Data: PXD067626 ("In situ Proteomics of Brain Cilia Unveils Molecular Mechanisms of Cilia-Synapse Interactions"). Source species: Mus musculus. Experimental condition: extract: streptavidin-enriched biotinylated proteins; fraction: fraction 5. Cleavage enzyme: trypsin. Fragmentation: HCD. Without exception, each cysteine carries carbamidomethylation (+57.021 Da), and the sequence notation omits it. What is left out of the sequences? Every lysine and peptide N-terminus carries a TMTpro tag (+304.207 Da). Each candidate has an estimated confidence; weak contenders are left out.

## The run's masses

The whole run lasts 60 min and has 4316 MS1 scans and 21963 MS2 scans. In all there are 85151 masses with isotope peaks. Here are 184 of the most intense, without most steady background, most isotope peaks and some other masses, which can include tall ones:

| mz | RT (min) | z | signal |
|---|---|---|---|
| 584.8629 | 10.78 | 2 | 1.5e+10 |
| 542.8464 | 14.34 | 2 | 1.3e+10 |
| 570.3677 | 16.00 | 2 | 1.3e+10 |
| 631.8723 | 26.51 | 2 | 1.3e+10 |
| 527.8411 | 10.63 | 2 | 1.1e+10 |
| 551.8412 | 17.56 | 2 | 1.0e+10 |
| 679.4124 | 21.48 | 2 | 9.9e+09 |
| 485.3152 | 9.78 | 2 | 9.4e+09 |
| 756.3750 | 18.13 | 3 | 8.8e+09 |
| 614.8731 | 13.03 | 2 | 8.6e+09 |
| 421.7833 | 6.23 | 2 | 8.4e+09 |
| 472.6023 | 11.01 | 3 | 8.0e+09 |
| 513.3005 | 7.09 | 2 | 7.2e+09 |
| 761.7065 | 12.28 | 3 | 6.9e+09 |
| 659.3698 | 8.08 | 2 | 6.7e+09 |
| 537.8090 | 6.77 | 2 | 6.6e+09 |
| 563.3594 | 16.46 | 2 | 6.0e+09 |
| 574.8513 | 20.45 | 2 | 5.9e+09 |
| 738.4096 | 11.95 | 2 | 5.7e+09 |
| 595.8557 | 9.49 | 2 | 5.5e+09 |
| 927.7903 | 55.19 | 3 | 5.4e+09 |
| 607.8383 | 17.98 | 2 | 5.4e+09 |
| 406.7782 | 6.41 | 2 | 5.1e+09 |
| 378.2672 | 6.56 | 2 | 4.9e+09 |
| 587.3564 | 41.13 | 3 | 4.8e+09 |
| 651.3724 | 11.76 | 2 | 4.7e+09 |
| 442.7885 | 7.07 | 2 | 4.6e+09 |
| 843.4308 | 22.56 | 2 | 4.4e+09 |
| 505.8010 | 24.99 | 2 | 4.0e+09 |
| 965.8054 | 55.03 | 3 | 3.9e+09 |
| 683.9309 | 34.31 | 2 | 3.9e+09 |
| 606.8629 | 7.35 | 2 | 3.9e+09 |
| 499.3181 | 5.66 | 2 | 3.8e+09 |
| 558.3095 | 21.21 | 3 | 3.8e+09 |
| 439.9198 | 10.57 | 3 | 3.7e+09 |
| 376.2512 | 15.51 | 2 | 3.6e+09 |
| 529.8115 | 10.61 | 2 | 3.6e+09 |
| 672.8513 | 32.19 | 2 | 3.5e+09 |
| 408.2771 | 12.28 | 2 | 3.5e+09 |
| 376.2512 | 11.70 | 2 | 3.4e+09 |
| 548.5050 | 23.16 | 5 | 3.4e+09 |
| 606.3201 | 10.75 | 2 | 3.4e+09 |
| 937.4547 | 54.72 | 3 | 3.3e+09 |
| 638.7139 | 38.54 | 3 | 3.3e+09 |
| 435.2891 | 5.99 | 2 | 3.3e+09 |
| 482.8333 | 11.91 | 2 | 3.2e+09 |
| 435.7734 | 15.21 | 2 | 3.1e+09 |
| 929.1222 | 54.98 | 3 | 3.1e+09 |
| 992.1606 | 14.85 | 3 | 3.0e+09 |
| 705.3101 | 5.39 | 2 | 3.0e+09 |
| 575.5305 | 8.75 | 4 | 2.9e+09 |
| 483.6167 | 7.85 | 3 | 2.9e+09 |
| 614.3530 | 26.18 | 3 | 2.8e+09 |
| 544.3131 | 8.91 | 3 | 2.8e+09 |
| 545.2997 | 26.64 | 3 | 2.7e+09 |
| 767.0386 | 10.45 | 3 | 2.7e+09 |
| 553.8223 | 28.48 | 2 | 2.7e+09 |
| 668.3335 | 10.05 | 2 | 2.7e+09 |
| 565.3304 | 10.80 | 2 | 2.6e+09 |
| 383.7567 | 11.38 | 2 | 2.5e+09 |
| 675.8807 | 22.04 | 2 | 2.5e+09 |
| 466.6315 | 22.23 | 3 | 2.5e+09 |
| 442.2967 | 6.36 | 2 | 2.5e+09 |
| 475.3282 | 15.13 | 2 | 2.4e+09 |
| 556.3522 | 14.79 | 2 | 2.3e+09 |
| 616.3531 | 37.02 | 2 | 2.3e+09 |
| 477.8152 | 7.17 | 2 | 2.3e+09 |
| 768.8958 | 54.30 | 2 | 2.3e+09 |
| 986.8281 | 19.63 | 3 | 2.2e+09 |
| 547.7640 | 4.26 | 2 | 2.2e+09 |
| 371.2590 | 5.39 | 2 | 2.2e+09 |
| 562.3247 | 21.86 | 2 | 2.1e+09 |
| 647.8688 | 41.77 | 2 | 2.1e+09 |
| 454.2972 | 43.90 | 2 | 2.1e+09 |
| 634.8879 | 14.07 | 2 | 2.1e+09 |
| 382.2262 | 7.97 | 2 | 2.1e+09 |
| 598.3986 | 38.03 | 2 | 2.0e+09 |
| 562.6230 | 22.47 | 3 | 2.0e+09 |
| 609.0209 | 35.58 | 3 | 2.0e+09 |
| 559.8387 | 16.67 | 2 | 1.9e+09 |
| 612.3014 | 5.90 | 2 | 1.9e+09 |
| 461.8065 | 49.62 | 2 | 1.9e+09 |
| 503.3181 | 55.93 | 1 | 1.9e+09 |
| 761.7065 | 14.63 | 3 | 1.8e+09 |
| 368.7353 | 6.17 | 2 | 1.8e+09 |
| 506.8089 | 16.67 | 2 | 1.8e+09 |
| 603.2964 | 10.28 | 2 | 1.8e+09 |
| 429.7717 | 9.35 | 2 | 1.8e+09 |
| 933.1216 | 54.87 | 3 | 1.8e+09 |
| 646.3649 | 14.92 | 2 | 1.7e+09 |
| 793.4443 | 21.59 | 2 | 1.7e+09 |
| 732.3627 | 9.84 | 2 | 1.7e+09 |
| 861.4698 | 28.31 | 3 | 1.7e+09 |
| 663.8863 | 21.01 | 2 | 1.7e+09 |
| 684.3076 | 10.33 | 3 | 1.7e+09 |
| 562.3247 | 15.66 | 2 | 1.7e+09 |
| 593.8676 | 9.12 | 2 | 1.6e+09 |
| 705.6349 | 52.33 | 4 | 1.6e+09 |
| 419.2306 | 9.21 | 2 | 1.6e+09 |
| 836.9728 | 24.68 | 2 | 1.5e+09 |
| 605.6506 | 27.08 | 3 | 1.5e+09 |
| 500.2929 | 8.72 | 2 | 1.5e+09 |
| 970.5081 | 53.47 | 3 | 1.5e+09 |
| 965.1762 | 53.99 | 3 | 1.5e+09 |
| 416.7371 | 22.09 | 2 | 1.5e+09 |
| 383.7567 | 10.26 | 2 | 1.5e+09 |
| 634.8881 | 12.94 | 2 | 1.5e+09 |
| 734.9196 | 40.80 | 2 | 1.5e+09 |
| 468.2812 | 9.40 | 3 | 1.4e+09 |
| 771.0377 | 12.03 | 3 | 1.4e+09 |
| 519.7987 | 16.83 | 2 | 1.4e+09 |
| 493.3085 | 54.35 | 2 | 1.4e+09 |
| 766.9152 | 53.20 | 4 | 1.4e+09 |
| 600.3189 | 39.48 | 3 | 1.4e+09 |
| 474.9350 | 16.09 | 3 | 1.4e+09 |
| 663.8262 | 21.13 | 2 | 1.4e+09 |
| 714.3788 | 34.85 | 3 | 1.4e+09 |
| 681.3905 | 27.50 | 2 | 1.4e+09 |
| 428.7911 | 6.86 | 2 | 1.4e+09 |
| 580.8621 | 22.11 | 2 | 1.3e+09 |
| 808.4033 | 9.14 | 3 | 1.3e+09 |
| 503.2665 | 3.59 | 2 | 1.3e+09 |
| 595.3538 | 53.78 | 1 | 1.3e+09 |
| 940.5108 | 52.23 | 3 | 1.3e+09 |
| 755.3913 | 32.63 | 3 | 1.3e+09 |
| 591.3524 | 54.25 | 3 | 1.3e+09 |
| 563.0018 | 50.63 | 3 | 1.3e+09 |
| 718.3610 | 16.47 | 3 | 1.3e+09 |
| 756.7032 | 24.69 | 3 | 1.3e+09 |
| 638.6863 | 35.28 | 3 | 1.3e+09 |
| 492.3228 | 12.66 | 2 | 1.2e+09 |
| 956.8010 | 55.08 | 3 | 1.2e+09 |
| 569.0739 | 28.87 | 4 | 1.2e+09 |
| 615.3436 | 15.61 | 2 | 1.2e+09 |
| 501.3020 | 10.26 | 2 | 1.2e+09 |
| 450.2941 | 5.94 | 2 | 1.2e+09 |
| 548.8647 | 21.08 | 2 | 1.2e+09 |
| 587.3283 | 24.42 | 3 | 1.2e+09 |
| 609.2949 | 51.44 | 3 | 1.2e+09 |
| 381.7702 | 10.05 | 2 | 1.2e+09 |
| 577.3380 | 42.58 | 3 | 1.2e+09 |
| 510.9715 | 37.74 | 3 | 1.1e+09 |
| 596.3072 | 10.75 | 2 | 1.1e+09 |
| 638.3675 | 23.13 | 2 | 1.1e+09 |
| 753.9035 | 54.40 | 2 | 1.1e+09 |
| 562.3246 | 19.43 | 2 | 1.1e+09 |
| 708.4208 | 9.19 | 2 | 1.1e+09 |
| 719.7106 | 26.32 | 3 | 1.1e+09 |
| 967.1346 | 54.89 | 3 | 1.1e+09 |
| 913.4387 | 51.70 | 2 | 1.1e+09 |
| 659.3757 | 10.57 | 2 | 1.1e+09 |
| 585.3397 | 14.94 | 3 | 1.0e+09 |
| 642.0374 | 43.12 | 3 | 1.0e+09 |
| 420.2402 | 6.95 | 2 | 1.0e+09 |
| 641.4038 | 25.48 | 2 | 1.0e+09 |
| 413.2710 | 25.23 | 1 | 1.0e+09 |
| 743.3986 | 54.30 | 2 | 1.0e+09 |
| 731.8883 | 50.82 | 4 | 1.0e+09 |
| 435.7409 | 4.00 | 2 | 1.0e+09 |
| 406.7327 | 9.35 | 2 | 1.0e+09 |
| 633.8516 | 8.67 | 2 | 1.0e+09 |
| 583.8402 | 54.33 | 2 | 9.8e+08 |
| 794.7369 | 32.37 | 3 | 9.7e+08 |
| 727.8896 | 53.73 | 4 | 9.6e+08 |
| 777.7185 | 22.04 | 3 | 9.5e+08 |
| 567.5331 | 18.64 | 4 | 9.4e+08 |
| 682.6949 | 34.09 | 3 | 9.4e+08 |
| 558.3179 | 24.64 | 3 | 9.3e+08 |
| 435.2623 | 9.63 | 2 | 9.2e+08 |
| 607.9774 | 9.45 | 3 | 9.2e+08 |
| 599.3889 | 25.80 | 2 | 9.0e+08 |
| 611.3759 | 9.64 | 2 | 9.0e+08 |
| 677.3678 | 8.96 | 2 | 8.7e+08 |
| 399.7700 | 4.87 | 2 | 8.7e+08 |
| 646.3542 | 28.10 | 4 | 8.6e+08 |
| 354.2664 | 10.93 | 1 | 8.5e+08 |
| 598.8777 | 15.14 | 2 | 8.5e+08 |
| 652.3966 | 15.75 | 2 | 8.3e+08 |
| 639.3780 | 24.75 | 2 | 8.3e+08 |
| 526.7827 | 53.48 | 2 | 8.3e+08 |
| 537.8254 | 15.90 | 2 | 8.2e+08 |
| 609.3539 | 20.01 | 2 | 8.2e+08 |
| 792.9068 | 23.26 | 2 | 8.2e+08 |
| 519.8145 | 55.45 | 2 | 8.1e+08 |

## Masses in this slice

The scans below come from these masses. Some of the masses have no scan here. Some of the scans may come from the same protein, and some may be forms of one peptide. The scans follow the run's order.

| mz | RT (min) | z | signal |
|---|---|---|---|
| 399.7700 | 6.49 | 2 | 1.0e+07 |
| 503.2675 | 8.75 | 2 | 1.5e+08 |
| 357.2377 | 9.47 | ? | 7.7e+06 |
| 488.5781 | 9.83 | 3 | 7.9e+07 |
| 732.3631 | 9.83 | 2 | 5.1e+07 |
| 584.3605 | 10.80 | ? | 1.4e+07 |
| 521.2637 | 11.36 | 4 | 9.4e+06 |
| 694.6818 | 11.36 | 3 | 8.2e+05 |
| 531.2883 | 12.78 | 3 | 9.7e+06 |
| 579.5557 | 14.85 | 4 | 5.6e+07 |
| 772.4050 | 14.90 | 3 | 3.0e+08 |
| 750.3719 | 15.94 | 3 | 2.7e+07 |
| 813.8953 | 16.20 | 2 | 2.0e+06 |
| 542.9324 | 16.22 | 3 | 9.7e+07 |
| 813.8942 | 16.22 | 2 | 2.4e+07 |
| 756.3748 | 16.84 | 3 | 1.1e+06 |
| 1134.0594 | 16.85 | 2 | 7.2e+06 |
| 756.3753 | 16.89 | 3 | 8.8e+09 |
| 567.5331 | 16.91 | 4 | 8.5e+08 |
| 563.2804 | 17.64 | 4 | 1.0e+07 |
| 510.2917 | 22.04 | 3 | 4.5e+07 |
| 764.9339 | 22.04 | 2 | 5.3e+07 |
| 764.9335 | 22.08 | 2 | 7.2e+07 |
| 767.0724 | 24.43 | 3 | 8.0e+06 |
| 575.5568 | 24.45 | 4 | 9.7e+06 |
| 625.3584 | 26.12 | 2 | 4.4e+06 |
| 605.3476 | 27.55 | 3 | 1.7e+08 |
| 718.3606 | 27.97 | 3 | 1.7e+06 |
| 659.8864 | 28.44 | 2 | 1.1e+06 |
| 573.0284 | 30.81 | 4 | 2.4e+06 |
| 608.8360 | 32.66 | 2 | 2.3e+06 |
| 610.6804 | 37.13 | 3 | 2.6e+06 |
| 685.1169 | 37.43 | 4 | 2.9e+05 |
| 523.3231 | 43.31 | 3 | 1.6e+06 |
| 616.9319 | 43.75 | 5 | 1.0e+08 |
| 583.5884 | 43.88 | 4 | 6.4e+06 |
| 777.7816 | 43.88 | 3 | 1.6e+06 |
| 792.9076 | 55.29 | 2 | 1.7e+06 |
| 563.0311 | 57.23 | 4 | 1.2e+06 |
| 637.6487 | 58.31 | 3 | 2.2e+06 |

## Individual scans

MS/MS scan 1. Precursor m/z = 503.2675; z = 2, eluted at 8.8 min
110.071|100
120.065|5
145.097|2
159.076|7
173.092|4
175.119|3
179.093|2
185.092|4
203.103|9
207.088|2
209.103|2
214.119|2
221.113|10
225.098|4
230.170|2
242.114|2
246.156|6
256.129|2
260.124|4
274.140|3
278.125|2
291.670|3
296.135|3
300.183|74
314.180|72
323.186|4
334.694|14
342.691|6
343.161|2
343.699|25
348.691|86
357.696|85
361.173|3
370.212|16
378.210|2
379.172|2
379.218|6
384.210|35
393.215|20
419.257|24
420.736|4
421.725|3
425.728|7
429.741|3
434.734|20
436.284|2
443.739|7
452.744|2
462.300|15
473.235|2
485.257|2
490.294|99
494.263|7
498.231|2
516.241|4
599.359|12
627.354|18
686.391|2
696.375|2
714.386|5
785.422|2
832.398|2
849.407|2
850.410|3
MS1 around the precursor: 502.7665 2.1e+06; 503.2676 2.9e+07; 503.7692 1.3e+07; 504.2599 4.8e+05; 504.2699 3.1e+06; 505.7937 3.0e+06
Peak identities: y1 (120.065) | y2 (221.113) | y5 (516.241) | b1 (419.257) | b2 (490.294) | b3 (627.354) | b4 (714.386) | b4^2+ (357.696) | b5 (785.422) | b5^2+ (393.215) | b6^2+ (443.739) | y2-H2O (203.103) | y3-H2O (274.140) | y4-H2O (361.173) | y5-H2O (498.231) | b4-H2O (696.375) | b4-H2O^2+ (348.691) | b5-H2O^2+ (384.210) | b6-H2O^2+ (434.734) | a2 (462.300) | a3 (599.359) | a4 (686.391) | prec-H2O^2+ (494.263) | internal AT-CO (145.097) | internal SA (159.076) | internal AT (173.092) | internal HS-H2O (207.088) | internal AH (209.103) | internal HS (225.098) | internal SAT-H2O (242.114) | internal SAT (260.124) | internal AHS-H2O (278.125) | internal AHS (296.135) | imm H (110.071)
Candidate: NAHSATT
Chance of being right: 98%
Protein: Streptavidin (P22629, Streptomyces avidinii), a common contaminant

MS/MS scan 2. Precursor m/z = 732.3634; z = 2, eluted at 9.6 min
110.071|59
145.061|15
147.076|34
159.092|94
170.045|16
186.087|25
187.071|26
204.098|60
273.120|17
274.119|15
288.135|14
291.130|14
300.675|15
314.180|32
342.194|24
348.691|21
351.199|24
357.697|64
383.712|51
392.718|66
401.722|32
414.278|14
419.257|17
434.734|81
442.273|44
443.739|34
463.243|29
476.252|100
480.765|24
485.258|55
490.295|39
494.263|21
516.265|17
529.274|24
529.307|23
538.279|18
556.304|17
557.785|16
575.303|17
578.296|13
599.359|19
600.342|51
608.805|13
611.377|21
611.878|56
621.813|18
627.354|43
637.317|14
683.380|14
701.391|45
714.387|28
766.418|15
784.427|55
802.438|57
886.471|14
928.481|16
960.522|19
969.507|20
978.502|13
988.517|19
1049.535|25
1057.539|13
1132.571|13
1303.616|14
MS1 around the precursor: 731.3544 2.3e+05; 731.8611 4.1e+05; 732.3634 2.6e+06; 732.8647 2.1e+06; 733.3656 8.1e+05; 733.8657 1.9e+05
Relative to scan 1, this peptide measures about 458.19 Da heavier. The peaks in common include that scan's b1, b2, b3, b4 and b6^2+.
Peak identities: y1 (147.076) | y2 (204.098) | y3 (291.130) | b1 (419.257) | b2 (490.295) | b3 (627.354) | b4 (714.387) | b6 (886.471) | b6^2+ (443.739) | b7^2+ (494.263) | y2-H2O (186.087) | y2-NH3 (187.071) | y3-H2O (273.120) | b6-H2O^2+ (434.734) | b7-H2O (969.507) | b7-H2O^2+ (485.258) | b8-H2O^2+ (578.296) | b9-H2O^2+ (621.813) | a3 (599.359) | imm H (110.071) | imm W (159.092)
Candidate: NAHSATTWSGQ
Chance of being right: 99%
Protein: Streptavidin (P22629, Streptomyces avidinii), a common contaminant

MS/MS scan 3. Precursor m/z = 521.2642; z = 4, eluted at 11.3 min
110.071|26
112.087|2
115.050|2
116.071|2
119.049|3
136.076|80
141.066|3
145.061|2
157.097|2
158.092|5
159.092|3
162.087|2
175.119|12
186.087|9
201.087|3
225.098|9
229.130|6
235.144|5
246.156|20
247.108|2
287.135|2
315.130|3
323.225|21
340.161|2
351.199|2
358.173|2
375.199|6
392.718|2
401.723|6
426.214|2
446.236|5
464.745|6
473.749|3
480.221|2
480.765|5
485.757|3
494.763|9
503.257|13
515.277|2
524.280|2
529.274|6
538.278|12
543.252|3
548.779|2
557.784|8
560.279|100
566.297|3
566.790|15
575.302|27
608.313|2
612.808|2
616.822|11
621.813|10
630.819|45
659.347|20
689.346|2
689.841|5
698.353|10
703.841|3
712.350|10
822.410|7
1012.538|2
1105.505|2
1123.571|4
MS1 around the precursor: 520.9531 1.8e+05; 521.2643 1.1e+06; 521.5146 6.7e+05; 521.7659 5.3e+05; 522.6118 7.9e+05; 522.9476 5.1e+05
Peak identities: y1 (175.119) | y2 (246.156) | y3 (375.199) | y4 (446.236) | y5 (503.257) | y6 (560.279) | y7 (659.347) | y8 (822.410) | b4^2+ (351.199) | b5^2+ (401.723) | b6^2+ (494.763) | b7^2+ (538.278) | b8^2+ (566.790) | b9^2+ (630.819) | b10^2+ (712.350) | y1-NH3 (158.092) | y2-NH3 (229.130) | y3-NH3 (358.173) | y6-NH3 (543.252) | b5-H2O^2+ (392.718) | b6-H2O^2+ (485.757) | b7-H2O^2+ (529.274) | b8-H2O^2+ (557.784) | b9-H2O^2+ (621.813) | b10-NH3^2+ (703.841) | internal GG (115.050) | internal SG (145.061) | internal VG (157.097) | internal GQ (186.087) | internal AE (201.087) | internal GGAE (315.130) | imm H (110.071) | imm R-NH3 (112.087) | imm Y (136.076) | imm W (159.092)
Candidate: HSATTWSGQYVGGAEAR
Chance of being right: 99%
Protein: Streptavidin (P22629, Streptomyces avidinii), a common contaminant

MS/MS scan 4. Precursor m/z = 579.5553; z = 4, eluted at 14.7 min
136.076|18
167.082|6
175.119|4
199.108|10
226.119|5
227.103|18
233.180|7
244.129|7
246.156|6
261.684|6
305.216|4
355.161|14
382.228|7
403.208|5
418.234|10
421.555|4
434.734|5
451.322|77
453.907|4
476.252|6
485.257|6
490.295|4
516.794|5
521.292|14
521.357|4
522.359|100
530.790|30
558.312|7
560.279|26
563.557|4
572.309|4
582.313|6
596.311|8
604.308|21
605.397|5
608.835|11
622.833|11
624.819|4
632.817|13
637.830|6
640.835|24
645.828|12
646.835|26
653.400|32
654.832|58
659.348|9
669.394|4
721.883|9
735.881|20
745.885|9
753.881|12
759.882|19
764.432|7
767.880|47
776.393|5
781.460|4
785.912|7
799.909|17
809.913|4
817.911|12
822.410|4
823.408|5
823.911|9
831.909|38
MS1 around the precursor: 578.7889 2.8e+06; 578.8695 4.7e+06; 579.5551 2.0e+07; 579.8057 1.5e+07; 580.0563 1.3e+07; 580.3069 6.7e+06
Peak identities: y1 (451.322) | y2 (522.359) | y2^2+ (261.684) | y3 (653.400) | y4 (781.460) | b2 (521.292) | b5^2+ (418.234) | b7^2+ (530.790) | b8^2+ (604.308) | b9^2+ (654.832) | b11^2+ (767.880) | b12^2+ (831.909) | y4-NH3 (764.432) | b9-H2O^2+ (645.828) | prec-CH4SO^4+ (563.557) | internal TP (199.108) | internal PQ (226.119) | internal PE (227.103) | internal PEQ (355.161) | intact tag (305.216)
Candidate: TN[+0.9840]GTRPQM[+15.9949]TPEQMAK
Chance of being right: 85%
Other possibilities: TN[+0.9840]GTRPQMTP[+15.9949]EQMAK (10%)
The fragments leave the site open.
Protein: Unconventional myosin-VI (Myo6, V9GX76)

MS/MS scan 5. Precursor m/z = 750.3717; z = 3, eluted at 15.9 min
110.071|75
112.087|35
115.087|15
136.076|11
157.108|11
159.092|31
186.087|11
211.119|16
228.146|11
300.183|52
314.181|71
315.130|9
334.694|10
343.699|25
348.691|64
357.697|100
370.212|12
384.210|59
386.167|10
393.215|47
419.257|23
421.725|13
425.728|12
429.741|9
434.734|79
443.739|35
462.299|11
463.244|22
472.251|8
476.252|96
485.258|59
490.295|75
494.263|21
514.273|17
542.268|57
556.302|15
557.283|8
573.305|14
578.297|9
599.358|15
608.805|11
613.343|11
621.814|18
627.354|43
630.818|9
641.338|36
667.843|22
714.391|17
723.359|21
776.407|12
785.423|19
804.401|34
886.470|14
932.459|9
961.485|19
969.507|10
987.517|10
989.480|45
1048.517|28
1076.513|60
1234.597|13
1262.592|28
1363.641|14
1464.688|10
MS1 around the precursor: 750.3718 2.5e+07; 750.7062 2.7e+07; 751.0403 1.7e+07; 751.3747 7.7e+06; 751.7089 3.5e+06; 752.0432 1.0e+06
Peak identities: nothing assigned
Candidate: unassigned

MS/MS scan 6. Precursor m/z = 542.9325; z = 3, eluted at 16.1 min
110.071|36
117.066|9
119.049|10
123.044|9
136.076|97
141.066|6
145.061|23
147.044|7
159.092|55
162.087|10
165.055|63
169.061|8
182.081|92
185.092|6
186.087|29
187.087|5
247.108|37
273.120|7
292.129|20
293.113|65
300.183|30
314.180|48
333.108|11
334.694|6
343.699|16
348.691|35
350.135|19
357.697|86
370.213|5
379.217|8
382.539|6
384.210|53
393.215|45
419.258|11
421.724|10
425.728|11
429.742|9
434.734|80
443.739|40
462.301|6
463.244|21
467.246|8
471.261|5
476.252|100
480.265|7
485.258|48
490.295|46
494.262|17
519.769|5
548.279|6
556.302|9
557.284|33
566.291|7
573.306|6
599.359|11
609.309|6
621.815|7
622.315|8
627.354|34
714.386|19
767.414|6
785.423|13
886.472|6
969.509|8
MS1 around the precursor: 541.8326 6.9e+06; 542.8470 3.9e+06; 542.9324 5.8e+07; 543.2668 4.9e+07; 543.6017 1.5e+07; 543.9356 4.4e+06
Relative to scan 2, the neutral mass is about 163.06 Da heavier. Recurring here: scan 2's b1, b2, b3, b4, b6, b6^2+ and b7^2+.
Peak identities: y1 (182.081) | b1 (419.258) | b2 (490.295) | b3 (627.354) | b3^2+ (314.180) | b4 (714.386) | b4^2+ (357.697) | b5 (785.423) | b5^2+ (393.215) | b6 (886.472) | b6^2+ (443.739) | b7^2+ (494.262) | y2-H2O (292.129) | y2-NH3 (293.113) | y3-NH3 (350.135) | b4-H2O^2+ (348.691) | b5-H2O (767.414) | b5-H2O^2+ (384.210) | b6-H2O^2+ (434.734) | b7-H2O (969.509) | b7-H2O^2+ (485.258) | b9-H2O^2+ (621.815) | a2 (462.301) | a3 (599.359) | internal SG-CO (117.066) | internal SG (145.061) | internal GQ (186.087) | internal SGQ (273.120) | imm H (110.071) | imm Y (136.076) | imm W (159.092) | b9-H2O^2+ isotope (622.315)
Candidate: NAHSATTWSGQY
Chance of being right: 99%
Protein: Streptavidin (P22629, Streptomyces avidinii), a common contaminant

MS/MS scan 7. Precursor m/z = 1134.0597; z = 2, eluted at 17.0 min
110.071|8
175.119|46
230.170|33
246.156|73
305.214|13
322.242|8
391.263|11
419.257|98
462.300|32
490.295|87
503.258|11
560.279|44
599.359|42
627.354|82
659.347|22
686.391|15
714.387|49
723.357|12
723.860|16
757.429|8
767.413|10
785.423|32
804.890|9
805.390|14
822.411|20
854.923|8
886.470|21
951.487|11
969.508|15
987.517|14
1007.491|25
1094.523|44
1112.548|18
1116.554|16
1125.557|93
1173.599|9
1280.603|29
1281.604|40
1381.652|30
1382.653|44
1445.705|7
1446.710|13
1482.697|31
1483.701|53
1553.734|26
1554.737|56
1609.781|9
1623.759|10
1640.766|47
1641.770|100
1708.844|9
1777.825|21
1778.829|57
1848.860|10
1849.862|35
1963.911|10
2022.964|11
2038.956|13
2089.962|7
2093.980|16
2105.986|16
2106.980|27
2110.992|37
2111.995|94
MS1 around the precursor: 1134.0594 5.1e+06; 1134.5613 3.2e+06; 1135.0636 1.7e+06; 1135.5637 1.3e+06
Compared with scan 3, the neutral mass is about 185.08 Da heavier. Recurring here: scan 3's y1, y2, y5, y6, y7 and y8. Shifted by that mass, divided by the ion's charge: scan 3's b9^2+ to 723.357 (b11^2+ here), b10^2+ to 804.890 (b12^2+ here).
Peak identities: y1 (175.119) | y2 (246.156) | y5 (503.258) | y6 (560.279) | y7 (659.347) | y8 (822.411) | y10 (1007.491) | y11 (1094.523) | y12 (1280.603) | y13 (1381.652) | y14 (1482.697) | y15 (1553.734) | y16 (1640.766) | y17 (1777.825) | y18 (1848.860) | b1 (419.257) | b2 (490.295) | b3 (627.354) | b4 (714.387) | b5 (785.423) | b6 (886.470) | b7 (987.517) | b8 (1173.599) | b11 (1445.705) | b11^2+ (723.357) | b12^2+ (804.890) | y8-NH3 (805.390) | b5-H2O (767.413) | b7-H2O (969.508) | a1 (391.263) | a2 (462.300) | a3 (599.359) | a4 (686.391) | a5 (757.429) | prec-NH3^2+ (1125.557) | imm H (110.071) | intact tag (305.214) | b11^2+ isotope (723.860) | y12 isotope (1281.604) | y13 isotope (1382.653) | b11 isotope (1446.710) | y14 isotope (1483.701)
Candidate: NAHSATTWSGQYVGGAEAR
Chance of being right: 99%
Protein: Streptavidin (P22629, Streptomyces avidinii), a common contaminant

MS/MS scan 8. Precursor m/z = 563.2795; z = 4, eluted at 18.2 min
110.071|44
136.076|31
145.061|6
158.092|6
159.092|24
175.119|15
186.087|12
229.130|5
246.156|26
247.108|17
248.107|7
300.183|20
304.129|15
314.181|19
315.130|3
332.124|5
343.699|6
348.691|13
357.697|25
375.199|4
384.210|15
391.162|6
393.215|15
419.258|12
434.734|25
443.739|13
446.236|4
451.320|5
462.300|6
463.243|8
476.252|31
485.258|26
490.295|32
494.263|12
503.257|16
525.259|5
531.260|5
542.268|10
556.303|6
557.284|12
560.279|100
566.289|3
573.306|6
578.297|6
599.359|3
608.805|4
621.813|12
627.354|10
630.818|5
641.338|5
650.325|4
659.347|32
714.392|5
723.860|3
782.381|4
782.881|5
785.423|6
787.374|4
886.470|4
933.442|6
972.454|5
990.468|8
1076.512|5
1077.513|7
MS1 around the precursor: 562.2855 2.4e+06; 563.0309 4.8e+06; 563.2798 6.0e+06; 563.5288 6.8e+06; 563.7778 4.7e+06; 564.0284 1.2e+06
Peak identities: y1 (175.119) | y2 (246.156) | y3 (375.199) | y4 (446.236) | y5 (503.257) | y6 (560.279) | y7 (659.347) | y9 (933.442) | y10 (990.468) | b1 (419.258) | b2 (490.295) | b3 (627.354) | b3^2+ (314.181) | b4 (714.392) | b4^2+ (357.697) | b5 (785.423) | b5^2+ (393.215) | b6 (886.470) | b6^2+ (443.739) | b7^2+ (494.263) | b9^2+ (630.818) | y1-NH3 (158.092) | y2-NH3 (229.130) | y6-H2O (542.268) | y7-H2O (641.338) | y10-H2O (972.454) | b4-H2O^2+ (348.691) | b5-H2O^2+ (384.210) | b6-H2O^2+ (434.734) | b7-H2O^2+ (485.258) | b8-H2O^2+ (578.297) | b9-H2O^2+ (621.813) | b10-H2O^2+ (650.325) | b12-H2O^2+ (787.374) | a2 (462.300) | a3 (599.359) | internal SG (145.061) | internal GGA (186.087) | internal GGAE (315.130) | internal GQ[-17.0265]Y (332.124) | imm H (110.071) | imm Y (136.076) | imm W (159.092)
Candidate: NAHSATTWSGQ[-17.0265]YVGGAEAR
Chance of being right: 35%
Protein: Streptavidin (P22629, Streptomyces avidinii), a common contaminant, if the peptide is right

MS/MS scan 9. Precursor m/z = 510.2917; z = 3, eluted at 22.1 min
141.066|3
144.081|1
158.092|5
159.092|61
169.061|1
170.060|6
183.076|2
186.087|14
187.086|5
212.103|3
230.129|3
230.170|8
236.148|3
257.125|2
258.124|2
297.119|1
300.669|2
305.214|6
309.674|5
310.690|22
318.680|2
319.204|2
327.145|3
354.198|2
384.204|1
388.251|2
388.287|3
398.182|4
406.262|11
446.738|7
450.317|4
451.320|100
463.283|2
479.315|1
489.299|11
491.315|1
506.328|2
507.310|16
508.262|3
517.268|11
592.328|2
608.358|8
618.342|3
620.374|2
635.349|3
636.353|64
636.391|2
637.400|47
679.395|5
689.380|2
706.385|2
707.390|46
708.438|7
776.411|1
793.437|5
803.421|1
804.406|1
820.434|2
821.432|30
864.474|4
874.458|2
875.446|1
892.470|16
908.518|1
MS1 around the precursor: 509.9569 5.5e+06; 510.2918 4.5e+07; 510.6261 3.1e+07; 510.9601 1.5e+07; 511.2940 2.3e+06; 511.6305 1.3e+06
Peak identities: y1 (451.320) | y2 (637.400) | y2^2+ (319.204) | y3 (708.438) | b1 (406.262) | b2 (507.310) | b3 (636.353) | b4 (707.390) | b5 (821.432) | b6 (892.470) | y2-NH3 (620.374) | y2-NH3^2+ (310.690) | b2-H2O (489.299) | b3-H2O (618.342) | b4-H2O (689.380) | b5-H2O (803.421) | b5-NH3 (804.406) | b6-H2O (874.458) | b6-NH3 (875.446) | a2 (479.315) | a3 (608.358) | a4 (679.395) | a5 (793.437) | a6 (864.474) | internal AN-CO (158.092) | internal AN (186.087) | internal AW-CO (230.129) | internal ANA (257.125) | internal AW (258.124) | imm W (159.092) | intact tag (305.214)
Candidate: TTEANAWK
Chance of being right: 99%
Protein: Streptavidin (P22629, Streptomyces avidinii), a common contaminant

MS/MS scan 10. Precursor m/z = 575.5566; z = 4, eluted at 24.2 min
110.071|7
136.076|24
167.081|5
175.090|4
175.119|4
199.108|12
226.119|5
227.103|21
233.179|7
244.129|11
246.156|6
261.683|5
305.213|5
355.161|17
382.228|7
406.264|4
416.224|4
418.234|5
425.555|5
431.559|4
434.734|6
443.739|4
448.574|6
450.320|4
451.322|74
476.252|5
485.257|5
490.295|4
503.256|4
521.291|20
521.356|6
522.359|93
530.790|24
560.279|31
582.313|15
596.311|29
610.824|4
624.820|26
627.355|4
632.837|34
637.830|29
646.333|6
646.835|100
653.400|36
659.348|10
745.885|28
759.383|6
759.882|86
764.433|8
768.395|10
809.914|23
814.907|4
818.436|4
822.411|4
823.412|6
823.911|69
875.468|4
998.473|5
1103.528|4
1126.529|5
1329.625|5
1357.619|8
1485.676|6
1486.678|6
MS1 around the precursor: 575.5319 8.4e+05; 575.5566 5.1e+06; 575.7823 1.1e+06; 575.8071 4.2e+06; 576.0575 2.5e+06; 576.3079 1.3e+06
Relative to scan 4, this peptide measures about 15.99 Da lighter. The peaks in common include that scan's b2, b5^2+, b7^2+, y1, y2, y2^2+ and y3. Moved by the same mass, divided by the ion's charge: that scan's b8^2+ to 596.311, b9^2+ to 646.835, b11^2+ to 759.882, b12^2+ to 823.911.
Peak identities: y1 (451.322) | y2 (522.359) | y2^2+ (261.683) | y3 (653.400) | b1 (406.264) | b2 (521.291) | b5^2+ (418.234) | b7^2+ (530.790) | b8^2+ (596.311) | b9^2+ (646.835) | b11^2+ (759.882) | b12^2+ (823.911) | y4-NH3 (764.433) | b5-NH3 (818.436) | b9-H2O^2+ (637.830) | b12-H2O^2+ (814.907) | internal TP (199.108) | internal PQ (226.119) | internal PE (227.103) | internal PEQ (355.161) | intact tag (305.213)
Candidate: TN[+0.9840]GTRPQMTPEQMAK
Chance of being right: 99%
Protein: Unconventional myosin-VI (Myo6, V9GX76)

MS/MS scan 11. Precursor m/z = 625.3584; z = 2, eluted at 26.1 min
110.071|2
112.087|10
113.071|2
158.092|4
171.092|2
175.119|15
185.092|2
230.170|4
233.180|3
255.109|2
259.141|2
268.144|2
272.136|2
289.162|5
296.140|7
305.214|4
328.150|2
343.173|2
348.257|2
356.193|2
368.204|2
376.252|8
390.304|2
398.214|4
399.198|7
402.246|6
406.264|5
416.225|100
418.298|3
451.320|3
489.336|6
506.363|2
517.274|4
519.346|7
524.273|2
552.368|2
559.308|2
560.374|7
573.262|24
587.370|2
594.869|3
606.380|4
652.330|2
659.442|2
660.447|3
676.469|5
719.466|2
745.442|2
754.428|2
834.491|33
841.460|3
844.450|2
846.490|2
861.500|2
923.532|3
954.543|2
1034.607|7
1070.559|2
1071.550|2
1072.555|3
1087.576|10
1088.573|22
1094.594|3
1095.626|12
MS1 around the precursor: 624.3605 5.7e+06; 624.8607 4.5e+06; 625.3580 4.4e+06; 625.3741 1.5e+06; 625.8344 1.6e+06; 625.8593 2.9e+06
Peak identities: y1 (175.119) | y4 (416.225) | y8 (844.450) | b1 (406.264) | b2 (519.346) | b3 (606.380) | b4 (719.466) | b5 (834.491) | y1-NH3 (158.092) | y4-H2O (398.214) | y4-NH3 (399.198) | internal PS (185.092) | imm R-NH3 (112.087) | intact tag (305.214)
Candidate: TLSLDPSGR
Chance of being right: 95%
Protein: Glycerate kinase (Glyctk, Q8QZY2)

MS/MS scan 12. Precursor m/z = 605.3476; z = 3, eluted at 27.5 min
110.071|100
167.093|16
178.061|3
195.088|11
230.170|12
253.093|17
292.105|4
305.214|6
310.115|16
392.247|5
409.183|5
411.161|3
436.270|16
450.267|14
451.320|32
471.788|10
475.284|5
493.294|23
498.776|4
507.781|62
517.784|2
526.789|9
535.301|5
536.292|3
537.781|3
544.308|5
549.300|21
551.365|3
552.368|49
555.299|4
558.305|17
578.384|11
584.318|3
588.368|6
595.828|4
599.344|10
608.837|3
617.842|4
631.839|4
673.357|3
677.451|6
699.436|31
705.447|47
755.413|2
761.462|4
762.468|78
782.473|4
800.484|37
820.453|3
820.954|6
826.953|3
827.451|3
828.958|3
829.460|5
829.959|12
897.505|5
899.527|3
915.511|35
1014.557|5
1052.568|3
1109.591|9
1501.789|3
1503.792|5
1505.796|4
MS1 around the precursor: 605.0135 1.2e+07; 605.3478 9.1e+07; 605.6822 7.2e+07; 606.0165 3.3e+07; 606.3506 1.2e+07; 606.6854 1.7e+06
Peak identities: y1 (451.320) | y2 (552.368) | y3 (699.436) | y4 (800.484) | y5 (915.511) | y6 (1052.568) | y6^2+ (526.789) | y7 (1109.591) | y7^2+ (555.299) | b1 (392.247) | b2 (493.294) | b4 (705.447) | b5 (762.468) | b6 (899.527) | b6^2+ (450.267) | b7 (1014.557) | b7^2+ (507.781) | b8^2+ (558.305) | b9^2+ (631.839) | y4-H2O (782.473) | y5-H2O (897.505) | y6-H2O^2+ (517.784) | y8-H2O^2+ (595.828) | b2-H2O (475.284) | b3-H2O (588.368) | b7-H2O^2+ (498.776) | b8-H2O^2+ (549.300) | b10-H2O^2+ (673.357) | a3 (578.384) | a4 (677.451) | prec-H2O^3+ (599.344) | internal GH-CO (167.093) | internal GH (195.088) | internal HD (253.093) | internal GHD (310.115) | internal VGHD (409.183) | internal GHDT (411.161) | imm H (110.071) | intact tag (305.214)
Candidate: STLVGHDTFTK
Chance of being right: 99%
Protein: Streptavidin (P22629, Streptomyces avidinii), a common contaminant

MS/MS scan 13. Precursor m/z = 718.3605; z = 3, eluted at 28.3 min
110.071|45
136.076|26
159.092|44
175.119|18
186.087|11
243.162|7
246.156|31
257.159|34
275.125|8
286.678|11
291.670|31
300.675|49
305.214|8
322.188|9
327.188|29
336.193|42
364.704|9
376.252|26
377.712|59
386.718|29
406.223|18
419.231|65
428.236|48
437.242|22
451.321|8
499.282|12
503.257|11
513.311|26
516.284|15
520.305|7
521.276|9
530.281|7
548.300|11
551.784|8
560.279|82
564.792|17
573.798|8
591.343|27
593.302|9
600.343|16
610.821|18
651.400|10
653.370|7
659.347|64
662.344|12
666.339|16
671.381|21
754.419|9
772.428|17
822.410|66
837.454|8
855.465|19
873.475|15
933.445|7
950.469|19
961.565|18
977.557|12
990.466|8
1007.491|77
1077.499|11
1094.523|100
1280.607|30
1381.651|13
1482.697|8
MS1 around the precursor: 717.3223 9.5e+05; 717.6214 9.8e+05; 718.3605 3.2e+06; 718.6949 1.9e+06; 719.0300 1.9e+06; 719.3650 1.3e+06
Compared with scan 3, this peptide measures about 71.03 Da heavier. The peaks in common include that scan's y1, y2, y5, y6, y7 and y8. Moved by the same mass, divided by the ion's charge: scan 3's b4^2+ to 386.718 (b5^2+ here), b5^2+ to 437.242 (b6^2+ here), b6^2+ to 530.281 (b7^2+ here), b7^2+ to 573.798 (b8^2+ here), b9^2+ to 666.339 (b10^2+ here).
Peak identities: y1 (175.119) | y2 (246.156) | y5 (503.257) | y6 (560.279) | y7 (659.347) | y8 (822.410) | y9 (950.469) | y10 (1007.491) | y11 (1094.523) | y12 (1280.607) | y13 (1381.651) | y14 (1482.697) | b1 (376.252) | b2 (513.311) | b2^2+ (257.159) | b3 (600.343) | b3^2+ (300.675) | b4 (671.381) | b4^2+ (336.193) | b5 (772.428) | b5^2+ (386.718) | b6 (873.475) | b6^2+ (437.242) | b7^2+ (530.281) | b8^2+ (573.798) | b10^2+ (666.339) | y9-NH3 (933.445) | y10-NH3 (990.466) | y11-NH3 (1077.499) | b3-H2O^2+ (291.670) | b4-H2O (653.370) | b4-H2O^2+ (327.188) | b5-H2O (754.419) | b5-H2O^2+ (377.712) | b6-H2O (855.465) | b6-H2O^2+ (428.236) | b7-H2O^2+ (521.276) | b8-H2O^2+ (564.792) | b9-H2O^2+ (593.302) | internal GQ (186.087) | imm H (110.071) | imm Y (136.076) | imm W (159.092) | intact tag (305.214)
Candidate: AHSATTWSGQYVGGAEAR
Chance of being right: 99%
Protein: Streptavidin (P22629, Streptomyces avidinii), a common contaminant

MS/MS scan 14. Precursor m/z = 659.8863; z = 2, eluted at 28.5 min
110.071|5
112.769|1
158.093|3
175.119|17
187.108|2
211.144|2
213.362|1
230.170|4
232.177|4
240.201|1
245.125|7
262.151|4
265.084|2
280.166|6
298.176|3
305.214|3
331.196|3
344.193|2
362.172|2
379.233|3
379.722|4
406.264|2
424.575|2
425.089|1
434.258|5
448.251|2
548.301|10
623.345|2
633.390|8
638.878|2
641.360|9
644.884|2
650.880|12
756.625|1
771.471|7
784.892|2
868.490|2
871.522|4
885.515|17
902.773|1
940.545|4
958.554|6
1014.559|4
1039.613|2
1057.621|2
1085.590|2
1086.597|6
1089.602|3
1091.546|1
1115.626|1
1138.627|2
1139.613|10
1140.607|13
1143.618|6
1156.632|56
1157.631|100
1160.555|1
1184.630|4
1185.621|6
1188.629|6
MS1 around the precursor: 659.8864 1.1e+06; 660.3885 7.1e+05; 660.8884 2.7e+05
Peak identities: y1 (175.119) | y2 (262.151) | y4 (448.251) | y7 (771.471) | y8 (885.515) | b1 (434.258) | b2 (548.301) | b5 (871.522) | b6 (958.554) | b7 (1057.621) | y1-NH3 (158.093) | y2-NH3 (245.125) | y3-NH3 (344.193) | y6-NH3 (641.360) | y8-NH3 (868.490) | b6-H2O (940.545) | b7-H2O (1039.613) | a1 (406.264) | a3 (633.390) | prec-H2O^2+ (650.880) | internal PLS-H2O (280.166) | internal PLS (298.176) | intact tag (305.214)
Candidate: ENLPLSVSR
Chance of being right: 99%
Protein: Mitochondrial calcium uniporter regulator 1 (Mcur1, Q9CXD6)

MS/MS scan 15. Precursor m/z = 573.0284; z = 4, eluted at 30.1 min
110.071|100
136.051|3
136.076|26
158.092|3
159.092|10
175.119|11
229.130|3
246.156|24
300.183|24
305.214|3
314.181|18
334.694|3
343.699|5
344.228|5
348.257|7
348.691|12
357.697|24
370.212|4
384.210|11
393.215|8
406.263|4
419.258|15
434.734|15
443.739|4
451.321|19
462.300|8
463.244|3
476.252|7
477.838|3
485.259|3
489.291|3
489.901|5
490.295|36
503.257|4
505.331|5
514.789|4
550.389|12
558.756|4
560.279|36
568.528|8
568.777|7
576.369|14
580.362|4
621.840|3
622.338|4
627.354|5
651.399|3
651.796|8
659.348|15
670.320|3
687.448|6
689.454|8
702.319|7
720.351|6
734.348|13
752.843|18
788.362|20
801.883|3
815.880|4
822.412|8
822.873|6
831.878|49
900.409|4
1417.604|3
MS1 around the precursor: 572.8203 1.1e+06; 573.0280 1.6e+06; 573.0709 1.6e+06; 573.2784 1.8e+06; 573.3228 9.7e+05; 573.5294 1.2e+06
Peak identities: nothing assigned
Candidate: none found

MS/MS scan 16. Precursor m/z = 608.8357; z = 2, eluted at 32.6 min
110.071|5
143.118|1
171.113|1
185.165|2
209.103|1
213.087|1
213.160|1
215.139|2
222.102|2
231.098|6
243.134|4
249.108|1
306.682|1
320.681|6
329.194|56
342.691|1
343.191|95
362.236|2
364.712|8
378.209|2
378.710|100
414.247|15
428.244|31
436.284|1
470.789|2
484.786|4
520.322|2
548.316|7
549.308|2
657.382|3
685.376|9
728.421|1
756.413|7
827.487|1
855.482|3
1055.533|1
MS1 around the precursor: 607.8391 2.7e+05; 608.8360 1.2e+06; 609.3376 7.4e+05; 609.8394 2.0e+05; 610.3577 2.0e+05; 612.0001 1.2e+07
Peak identities: y2 (249.108) | b1 (362.236) | b2 (548.316) | b3 (685.376) | b4 (756.413) | b4^2+ (378.710) | b5 (855.482) | b5^2+ (428.244) | b6^2+ (484.786) | b7^2+ (549.308) | y2-H2O (231.098) | a2 (520.322) | a3 (657.382) | a4 (728.421) | a5 (827.487) | internal AV-CO (143.118) | internal AV (171.113) | internal VI-CO (185.165) | internal HA (209.103) | internal VI (213.160) | internal IE-CO (215.139) | internal IE (243.134) | imm H (110.071)
Candidate: GWHAVIET
Chance of being right: 99%
Protein: Peroxisomal trans-2-enoyl-CoA reductase (Pecr, Q99MZ7)

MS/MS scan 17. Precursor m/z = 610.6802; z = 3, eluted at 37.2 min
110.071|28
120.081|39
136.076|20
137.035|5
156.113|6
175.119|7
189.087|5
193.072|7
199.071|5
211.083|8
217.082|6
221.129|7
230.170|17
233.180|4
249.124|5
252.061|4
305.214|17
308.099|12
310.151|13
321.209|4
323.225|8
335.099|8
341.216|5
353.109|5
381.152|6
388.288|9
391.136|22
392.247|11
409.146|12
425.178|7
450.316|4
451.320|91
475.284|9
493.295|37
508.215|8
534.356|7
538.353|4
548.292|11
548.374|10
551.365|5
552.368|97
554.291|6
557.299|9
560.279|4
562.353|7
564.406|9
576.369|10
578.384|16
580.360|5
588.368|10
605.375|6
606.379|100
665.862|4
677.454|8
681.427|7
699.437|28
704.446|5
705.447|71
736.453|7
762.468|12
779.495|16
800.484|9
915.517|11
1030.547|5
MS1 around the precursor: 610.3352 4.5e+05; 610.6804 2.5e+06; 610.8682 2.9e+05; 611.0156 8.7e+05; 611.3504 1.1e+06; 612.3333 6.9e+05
Against scan 12, this peptide measures about 16.00 Da heavier. Recurring here: scan 12's b1, b2, b4, b5, y1, y2, y3 and y4. Shifted by that mass: scan 12's b6 to 915.517, b7 to 1030.547.
Peak identities: y1 (451.320) | y2 (552.368) | y3 (699.437) | y4 (800.484) | b1 (392.247) | b2 (493.295) | b3 (606.379) | b4 (705.447) | b5 (762.468) | b6 (915.517) | b7 (1030.547) | y2-H2O (534.356) | y3-H2O (681.427) | y3-H2O^2+ (341.216) | y7-H2O^2+ (554.291) | b2-H2O (475.284) | b3-H2O (588.368) | b8-H2O^2+ (557.299) | a3 (578.384) | a4 (677.454) | internal DT-CO (189.087) | internal DT-H2O (199.071) | internal GH[+15.9949] (211.083) | internal DT (217.082) | internal TF-CO (221.129) | internal TF (249.124) | internal VGH[+15.9949] (310.151) | internal VGH[+15.9949]D (425.178) | imm H (110.071) | imm F (120.081) | intact tag (305.214)
Candidate: STLVGH[+15.9949]DTFTK
Chance of being right: 90%
Protein: Streptavidin (P22629, Streptomyces avidinii), a common contaminant

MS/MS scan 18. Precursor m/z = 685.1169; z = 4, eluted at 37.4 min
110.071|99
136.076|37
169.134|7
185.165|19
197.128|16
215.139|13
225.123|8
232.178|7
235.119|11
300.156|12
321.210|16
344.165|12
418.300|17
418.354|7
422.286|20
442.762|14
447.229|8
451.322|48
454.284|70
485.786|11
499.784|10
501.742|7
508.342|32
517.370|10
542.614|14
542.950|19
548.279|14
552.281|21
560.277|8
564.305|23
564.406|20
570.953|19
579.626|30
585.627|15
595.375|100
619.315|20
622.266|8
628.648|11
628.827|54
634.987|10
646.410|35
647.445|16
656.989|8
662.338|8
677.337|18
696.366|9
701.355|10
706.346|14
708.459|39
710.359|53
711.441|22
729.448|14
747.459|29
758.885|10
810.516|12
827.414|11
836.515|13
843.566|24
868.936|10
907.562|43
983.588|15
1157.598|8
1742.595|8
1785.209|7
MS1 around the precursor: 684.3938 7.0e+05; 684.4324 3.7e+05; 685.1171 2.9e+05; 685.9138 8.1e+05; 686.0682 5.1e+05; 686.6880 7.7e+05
Peak identities: y1 (451.322) | y2 (508.342) | y3 (595.375) | y4 (708.459) | y5 (836.515) | y6 (983.588) | b1 (418.300) | b2 (517.370) | b3 (646.410) | b4 (747.459) | b5^2+ (442.762) | b6^2+ (499.784) | b7^2+ (564.305) | b8^2+ (628.827) | b9^2+ (710.359) | b10^2+ (758.885) | b11^2+ (827.414) | b12^3+ (585.627) | b14^3+ (677.337) | b4-H2O (729.448) | b9-H2O^2+ (701.355) | b12-H2O^2+ (868.936) | internal PH (235.119) | imm H (110.071) | imm Y (136.076)
Candidate: IVETHNEEYPHTFQISGK
Chance of being right: 99%
Protein: FYVE, RhoGEF and PH domain-containing protein 4 (Fgd4, Q91ZT5)

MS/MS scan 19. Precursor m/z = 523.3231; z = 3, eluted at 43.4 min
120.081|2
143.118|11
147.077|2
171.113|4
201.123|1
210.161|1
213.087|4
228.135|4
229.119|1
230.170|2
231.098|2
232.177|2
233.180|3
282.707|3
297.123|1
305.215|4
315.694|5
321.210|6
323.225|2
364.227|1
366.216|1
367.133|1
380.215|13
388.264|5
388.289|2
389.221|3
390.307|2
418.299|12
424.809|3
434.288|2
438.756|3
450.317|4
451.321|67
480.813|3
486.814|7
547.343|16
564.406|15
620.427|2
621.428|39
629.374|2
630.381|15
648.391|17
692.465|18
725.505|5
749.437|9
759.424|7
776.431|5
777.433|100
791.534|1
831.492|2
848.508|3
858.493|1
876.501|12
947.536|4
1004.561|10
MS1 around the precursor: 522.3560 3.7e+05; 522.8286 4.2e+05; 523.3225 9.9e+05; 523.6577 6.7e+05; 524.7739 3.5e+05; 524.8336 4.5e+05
Peak identities: y1 (451.321) | y2 (564.406) | y2^2+ (282.707) | y3 (621.428) | y4 (692.465) | y5 (791.534) | b1 (418.299) | b2 (547.343) | b3 (648.391) | b4 (777.433) | b5 (876.501) | b6 (947.536) | b7 (1004.561) | b3-H2O (630.381) | b4-H2O (759.424) | b5-H2O (858.493) | a1 (390.307) | a4 (749.437) | a5 (848.508) | internal VA-CO (143.118) | internal VA (171.113) | internal EV-CO (201.123) | internal ET-H2O (213.087) | internal VAG (228.135) | internal EV (229.119) | internal ET (231.098) | intact tag (305.215)
Candidate: IETEVAGLK
Chance of being right: 99%
Protein: Mitochondrial calcium uniporter regulator 1 (Mcur1, Q9CXD6)

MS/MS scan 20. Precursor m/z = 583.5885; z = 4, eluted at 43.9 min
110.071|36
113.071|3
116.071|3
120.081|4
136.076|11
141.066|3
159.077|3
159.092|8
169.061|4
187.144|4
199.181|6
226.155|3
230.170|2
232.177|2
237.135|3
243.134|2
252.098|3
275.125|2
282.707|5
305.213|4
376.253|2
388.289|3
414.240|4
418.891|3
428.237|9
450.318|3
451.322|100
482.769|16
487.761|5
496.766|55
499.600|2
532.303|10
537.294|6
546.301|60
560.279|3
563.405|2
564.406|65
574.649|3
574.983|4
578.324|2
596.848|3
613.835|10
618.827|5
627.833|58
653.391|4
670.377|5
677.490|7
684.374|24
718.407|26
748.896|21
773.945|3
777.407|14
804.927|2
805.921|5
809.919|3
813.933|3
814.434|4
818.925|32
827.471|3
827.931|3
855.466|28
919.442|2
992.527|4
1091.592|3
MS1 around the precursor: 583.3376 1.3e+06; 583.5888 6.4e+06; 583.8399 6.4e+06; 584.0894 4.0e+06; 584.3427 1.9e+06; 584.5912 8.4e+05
Peak identities: y1 (451.322) | y2 (564.406) | y2^2+ (282.707) | y3 (677.490) | b1 (376.253) | b4 (718.407) | b5 (855.466) | b5^2+ (428.237) | b6 (992.527) | b6^2+ (496.766) | b7 (1091.592) | b7^2+ (546.301) | b8^2+ (627.833) | b8^3+ (418.891) | b9^2+ (684.374) | b10^2+ (748.896) | b10^3+ (499.600) | b11^2+ (777.407) | b12^2+ (827.931) | b6-H2O^2+ (487.761) | b7-H2O^2+ (537.294) | b8-H2O^2+ (618.827) | b12-H2O^2+ (818.925) | a5 (827.471) | internal GT-H2O (141.066) | internal GT (159.077) | internal HV (237.135) | internal LE (243.134) | internal HH (275.125) | imm H (110.071) | imm Y (136.076) | intact tag (305.213)
Candidate: ALNDHHVYLEGTLLK
Chance of being right: 99%
Protein: Fructose-bisphosphate aldolase B (Aldob, Q91Y97)

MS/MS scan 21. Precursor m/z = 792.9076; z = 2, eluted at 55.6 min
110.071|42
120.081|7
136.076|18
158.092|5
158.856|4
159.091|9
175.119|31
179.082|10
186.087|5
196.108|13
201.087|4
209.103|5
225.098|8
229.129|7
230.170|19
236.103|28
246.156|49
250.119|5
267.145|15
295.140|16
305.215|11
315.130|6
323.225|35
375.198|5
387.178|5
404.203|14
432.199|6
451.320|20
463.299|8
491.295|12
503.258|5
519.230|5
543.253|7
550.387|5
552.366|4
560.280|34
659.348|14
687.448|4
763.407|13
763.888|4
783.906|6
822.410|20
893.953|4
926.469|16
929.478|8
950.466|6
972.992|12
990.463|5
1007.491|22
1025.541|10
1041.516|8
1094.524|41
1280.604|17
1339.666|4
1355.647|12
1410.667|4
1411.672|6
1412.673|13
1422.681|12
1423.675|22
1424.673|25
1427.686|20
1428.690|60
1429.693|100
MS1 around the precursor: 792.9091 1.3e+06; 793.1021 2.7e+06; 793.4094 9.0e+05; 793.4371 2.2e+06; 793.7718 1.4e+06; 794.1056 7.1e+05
Relative to scan 3, this peptide measures about 497.23 Da lighter. Shared peaks include scan 3's y1, y2, y3, y5, y6, y7 and y8.
Peak identities: y1 (175.119) | y2 (246.156) | y3 (375.198) | y5 (503.258) | y6 (560.280) | y7 (659.348) | y8 (822.410) | y9 (950.466) | y10 (1007.491) | y11 (1094.524) | b1 (491.295) | b4 (763.407) | b5 (926.469) | b6 (1025.541) | b10 (1339.666) | y1-NH3 (158.092) | y2-NH3 (229.129) | y6-NH3 (543.253) | y10-NH3 (990.463) | a1 (463.299) | prec-H2O^2+ (783.906) | internal GGA (186.087) | internal GGAE (315.130) | imm Y (136.076) | imm W (159.091) | intact tag (305.215)
Candidate: WSGQYVGGAEAR
Chance of being right: 99%
Protein: Streptavidin (P22629, Streptomyces avidinii), a common contaminant

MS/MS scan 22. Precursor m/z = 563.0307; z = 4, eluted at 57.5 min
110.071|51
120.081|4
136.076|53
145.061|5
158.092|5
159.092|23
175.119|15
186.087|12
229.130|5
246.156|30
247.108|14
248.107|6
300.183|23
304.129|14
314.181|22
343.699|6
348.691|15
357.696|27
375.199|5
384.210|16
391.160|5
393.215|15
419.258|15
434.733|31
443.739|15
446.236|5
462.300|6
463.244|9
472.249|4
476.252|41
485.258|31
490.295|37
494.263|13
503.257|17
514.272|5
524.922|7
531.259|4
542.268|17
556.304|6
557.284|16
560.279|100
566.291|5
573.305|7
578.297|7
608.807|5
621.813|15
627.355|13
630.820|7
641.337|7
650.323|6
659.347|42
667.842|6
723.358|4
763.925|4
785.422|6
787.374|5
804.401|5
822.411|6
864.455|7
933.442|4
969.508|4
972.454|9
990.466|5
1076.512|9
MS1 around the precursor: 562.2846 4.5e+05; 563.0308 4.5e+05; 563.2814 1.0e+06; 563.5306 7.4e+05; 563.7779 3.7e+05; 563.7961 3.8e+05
Peak identities: y1 (175.119) | y2 (246.156) | y3 (375.199) | y4 (446.236) | y5 (503.257) | y6 (560.279) | y7 (659.347) | y8 (822.411) | b1 (419.258) | b2 (490.295) | b3 (627.355) | b3^2+ (314.181) | b4^2+ (357.696) | b5 (785.422) | b5^2+ (393.215) | b6^2+ (434.733) | b7 (969.508) | b7^2+ (485.258) | b8^2+ (578.297) | b9^2+ (621.813) | b10^2+ (650.323) | y1-NH3 (158.092) | y2-NH3 (229.130) | y6-H2O (542.268) | y7-H2O (641.337) | y8-H2O (804.401) | y9-NH3 (933.442) | y10-NH3 (990.466) | y11-H2O (1076.512) | b4-H2O^2+ (348.691) | b5-H2O^2+ (384.210) | b7-H2O^2+ (476.252) | b12-NH3^2+ (787.374) | a2 (462.300) | internal SG (145.061) | internal GQ (186.087) | imm H (110.071) | imm Y (136.076) | imm W (159.092)
Candidate: NAHSAT[-18.0106]TWSGQYVGGAEAR
Chance of being right: 40%
Other possibilities: NAHSATT[-18.0106]WSGQYVGGAEAR (35%); NAHSATTWS[-18.0106]GQYVGGAEAR (10%)
The fragments leave the site open.
Protein: Streptavidin (P22629, Streptomyces avidinii), a common contaminant

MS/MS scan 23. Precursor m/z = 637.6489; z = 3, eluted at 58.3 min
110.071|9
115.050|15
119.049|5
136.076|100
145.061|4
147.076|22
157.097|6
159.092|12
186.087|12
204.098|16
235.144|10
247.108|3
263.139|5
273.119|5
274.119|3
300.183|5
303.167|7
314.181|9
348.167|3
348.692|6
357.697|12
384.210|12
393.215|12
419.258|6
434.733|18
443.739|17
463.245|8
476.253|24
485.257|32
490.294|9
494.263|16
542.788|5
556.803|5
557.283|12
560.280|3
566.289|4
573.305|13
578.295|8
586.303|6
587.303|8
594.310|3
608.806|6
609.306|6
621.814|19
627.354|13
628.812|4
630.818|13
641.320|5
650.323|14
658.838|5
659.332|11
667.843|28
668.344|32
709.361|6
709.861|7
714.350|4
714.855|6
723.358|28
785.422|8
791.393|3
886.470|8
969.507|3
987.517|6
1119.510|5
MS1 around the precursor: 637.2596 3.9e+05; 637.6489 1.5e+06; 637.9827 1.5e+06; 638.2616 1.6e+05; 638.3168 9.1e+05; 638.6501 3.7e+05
Relative to scan 6, the neutral mass is about 284.15 Da heavier. Shared peaks include scan 6's b3, b3^2+, b4^2+, b5, b5^2+, b6, b6^2+ and b7^2+.
Peak identities: y2 (147.076) | y3 (204.098) | y4 (303.167) | b1 (419.258) | b2 (490.294) | b3 (627.354) | b3^2+ (314.181) | b4^2+ (357.697) | b5 (785.422) | b5^2+ (393.215) | b6 (886.470) | b6^2+ (443.739) | b7 (987.517) | b7^2+ (494.263) | b8^2+ (587.303) | b9^2+ (630.818) | b10^2+ (659.332) | b11^2+ (723.358) | y3-H2O (186.087) | b4-H2O^2+ (348.692) | b5-H2O^2+ (384.210) | b6-H2O^2+ (434.733) | b7-H2O (969.507) | b7-H2O^2+ (485.257) | b8-H2O^2+ (578.295) | b9-H2O^2+ (621.814) | b10-H2O^2+ (650.323) | b11-H2O^2+ (714.350) | internal GG (115.050) | internal SG (145.061) | internal VG (157.097) | internal YV-CO (235.144) | internal YV (263.139) | internal SGQ (273.119) | internal WS (274.119) | imm H (110.071) | imm Y (136.076) | imm W (159.092) | b11-H2O^2+ isotope (714.855)
Candidate: NAHSATTWSGQYVGGA
Chance of being right: 99%
Protein: Streptavidin (P22629, Streptomyces avidinii), a common contaminant

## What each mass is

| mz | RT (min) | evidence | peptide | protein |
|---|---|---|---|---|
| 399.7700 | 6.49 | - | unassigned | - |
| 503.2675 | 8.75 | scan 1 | NAHSATT | Streptavidin (P22629) of Streptomyces avidinii, a contaminant |
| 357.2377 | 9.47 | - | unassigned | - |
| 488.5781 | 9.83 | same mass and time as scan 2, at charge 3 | NAHSATTWSGQ | Streptavidin (P22629) of Streptomyces avidinii, a contaminant |
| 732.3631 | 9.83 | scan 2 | NAHSATTWSGQ | Streptavidin (P22629) of Streptomyces avidinii, a contaminant |
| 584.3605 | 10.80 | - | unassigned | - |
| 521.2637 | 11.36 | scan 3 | HSATTWSGQYVGGAEAR | Streptavidin (P22629) of Streptomyces avidinii, a contaminant |
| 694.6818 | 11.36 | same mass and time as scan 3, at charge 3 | HSATTWSGQYVGGAEAR | Streptavidin (P22629) of Streptomyces avidinii, a contaminant |
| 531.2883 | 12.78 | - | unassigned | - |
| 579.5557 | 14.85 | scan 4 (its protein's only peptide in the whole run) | TN[+0.9840]GTRPQM[+15.9949]TPEQMAK (site uncertain) | Myo6 (rests on one peptide) |
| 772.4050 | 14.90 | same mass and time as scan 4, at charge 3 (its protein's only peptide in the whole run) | TN[+0.9840]GTRPQM[+15.9949]TPEQMAK (site uncertain) | Myo6 (rests on one peptide) |
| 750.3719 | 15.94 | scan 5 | unassigned | - |
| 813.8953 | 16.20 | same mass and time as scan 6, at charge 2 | NAHSATTWSGQY | Streptavidin (P22629) of Streptomyces avidinii, a contaminant |
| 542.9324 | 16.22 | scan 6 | NAHSATTWSGQY | Streptavidin (P22629) of Streptomyces avidinii, a contaminant |
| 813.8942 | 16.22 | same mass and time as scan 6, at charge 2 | NAHSATTWSGQY | Streptavidin (P22629) of Streptomyces avidinii, a contaminant |
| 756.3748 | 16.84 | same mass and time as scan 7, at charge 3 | NAHSATTWSGQYVGGAEAR | Streptavidin (P22629) of Streptomyces avidinii, a contaminant |
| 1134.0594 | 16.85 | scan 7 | NAHSATTWSGQYVGGAEAR | Streptavidin (P22629) of Streptomyces avidinii, a contaminant |
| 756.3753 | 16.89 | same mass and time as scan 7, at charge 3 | NAHSATTWSGQYVGGAEAR | Streptavidin (P22629) of Streptomyces avidinii, a contaminant |
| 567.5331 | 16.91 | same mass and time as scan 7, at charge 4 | NAHSATTWSGQYVGGAEAR | Streptavidin (P22629) of Streptomyces avidinii, a contaminant |
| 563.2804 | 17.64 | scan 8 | NAHSATTWSGQ[-17.0265]YVGGAEAR (only a guess) | Streptavidin (P22629) of Streptomyces avidinii, a contaminant, if the peptide is right |
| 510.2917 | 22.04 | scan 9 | TTEANAWK | Streptavidin (P22629) of Streptomyces avidinii, a contaminant |
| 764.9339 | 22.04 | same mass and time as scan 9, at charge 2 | TTEANAWK | Streptavidin (P22629) of Streptomyces avidinii, a contaminant |
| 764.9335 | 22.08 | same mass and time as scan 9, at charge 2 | TTEANAWK | Streptavidin (P22629) of Streptomyces avidinii, a contaminant |
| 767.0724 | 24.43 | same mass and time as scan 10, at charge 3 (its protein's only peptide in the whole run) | TN[+0.9840]GTRPQMTPEQMAK | Myo6 (rests on one peptide) |
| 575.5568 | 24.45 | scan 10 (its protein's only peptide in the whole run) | TN[+0.9840]GTRPQMTPEQMAK | Myo6 (rests on one peptide) |
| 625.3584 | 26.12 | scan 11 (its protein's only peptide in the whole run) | TLSLDPSGR | Glyctk (rests on one peptide) |
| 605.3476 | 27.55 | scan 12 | STLVGHDTFTK | Streptavidin (P22629) of Streptomyces avidinii, a contaminant |
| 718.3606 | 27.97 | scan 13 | AHSATTWSGQYVGGAEAR | Streptavidin (P22629) of Streptomyces avidinii, a contaminant |
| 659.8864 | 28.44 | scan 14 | ENLPLSVSR | Mcur1 |
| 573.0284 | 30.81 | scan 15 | unassigned | - |
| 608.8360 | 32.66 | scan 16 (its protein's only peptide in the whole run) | GWHAVIET | Pecr (rests on one peptide) |
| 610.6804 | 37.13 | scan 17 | STLVGH[+15.9949]DTFTK | Streptavidin (P22629) of Streptomyces avidinii, a contaminant |
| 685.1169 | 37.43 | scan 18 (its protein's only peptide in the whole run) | IVETHNEEYPHTFQISGK | Fgd4 (rests on one peptide) |
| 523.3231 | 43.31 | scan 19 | IETEVAGLK | Mcur1 |
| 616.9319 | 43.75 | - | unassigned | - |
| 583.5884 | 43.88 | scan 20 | ALNDHHVYLEGTLLK | Aldob |
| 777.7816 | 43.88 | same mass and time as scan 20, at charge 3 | ALNDHHVYLEGTLLK | Aldob |
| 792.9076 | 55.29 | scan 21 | WSGQYVGGAEAR | Streptavidin (P22629) of Streptomyces avidinii, a contaminant |
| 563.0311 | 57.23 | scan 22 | NAHSAT[-18.0106]TWSGQYVGGAEAR (site uncertain) | Streptavidin (P22629) of Streptomyces avidinii, a contaminant |
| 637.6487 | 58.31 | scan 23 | NAHSATTWSGQYVGGA | Streptavidin (P22629) of Streptomyces avidinii, a contaminant |

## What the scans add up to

- Scans 1, 2, 3, 6, 7, 9, 12, 13, 17, 21, 22 and 23: 10 peptides of Streptavidin (P22629, Streptomyces avidinii), a common contaminant. These scans cover residues 109-127 and 138-156 of its 183 residues. Scan 8 may belong here too.
- Scans 14 and 19: 2 peptides of Mitochondrial calcium uniporter regulator 1 (Mcur1, Q9CXD6). These scans cover residues 135-143 and 299-307 of its 340 residues.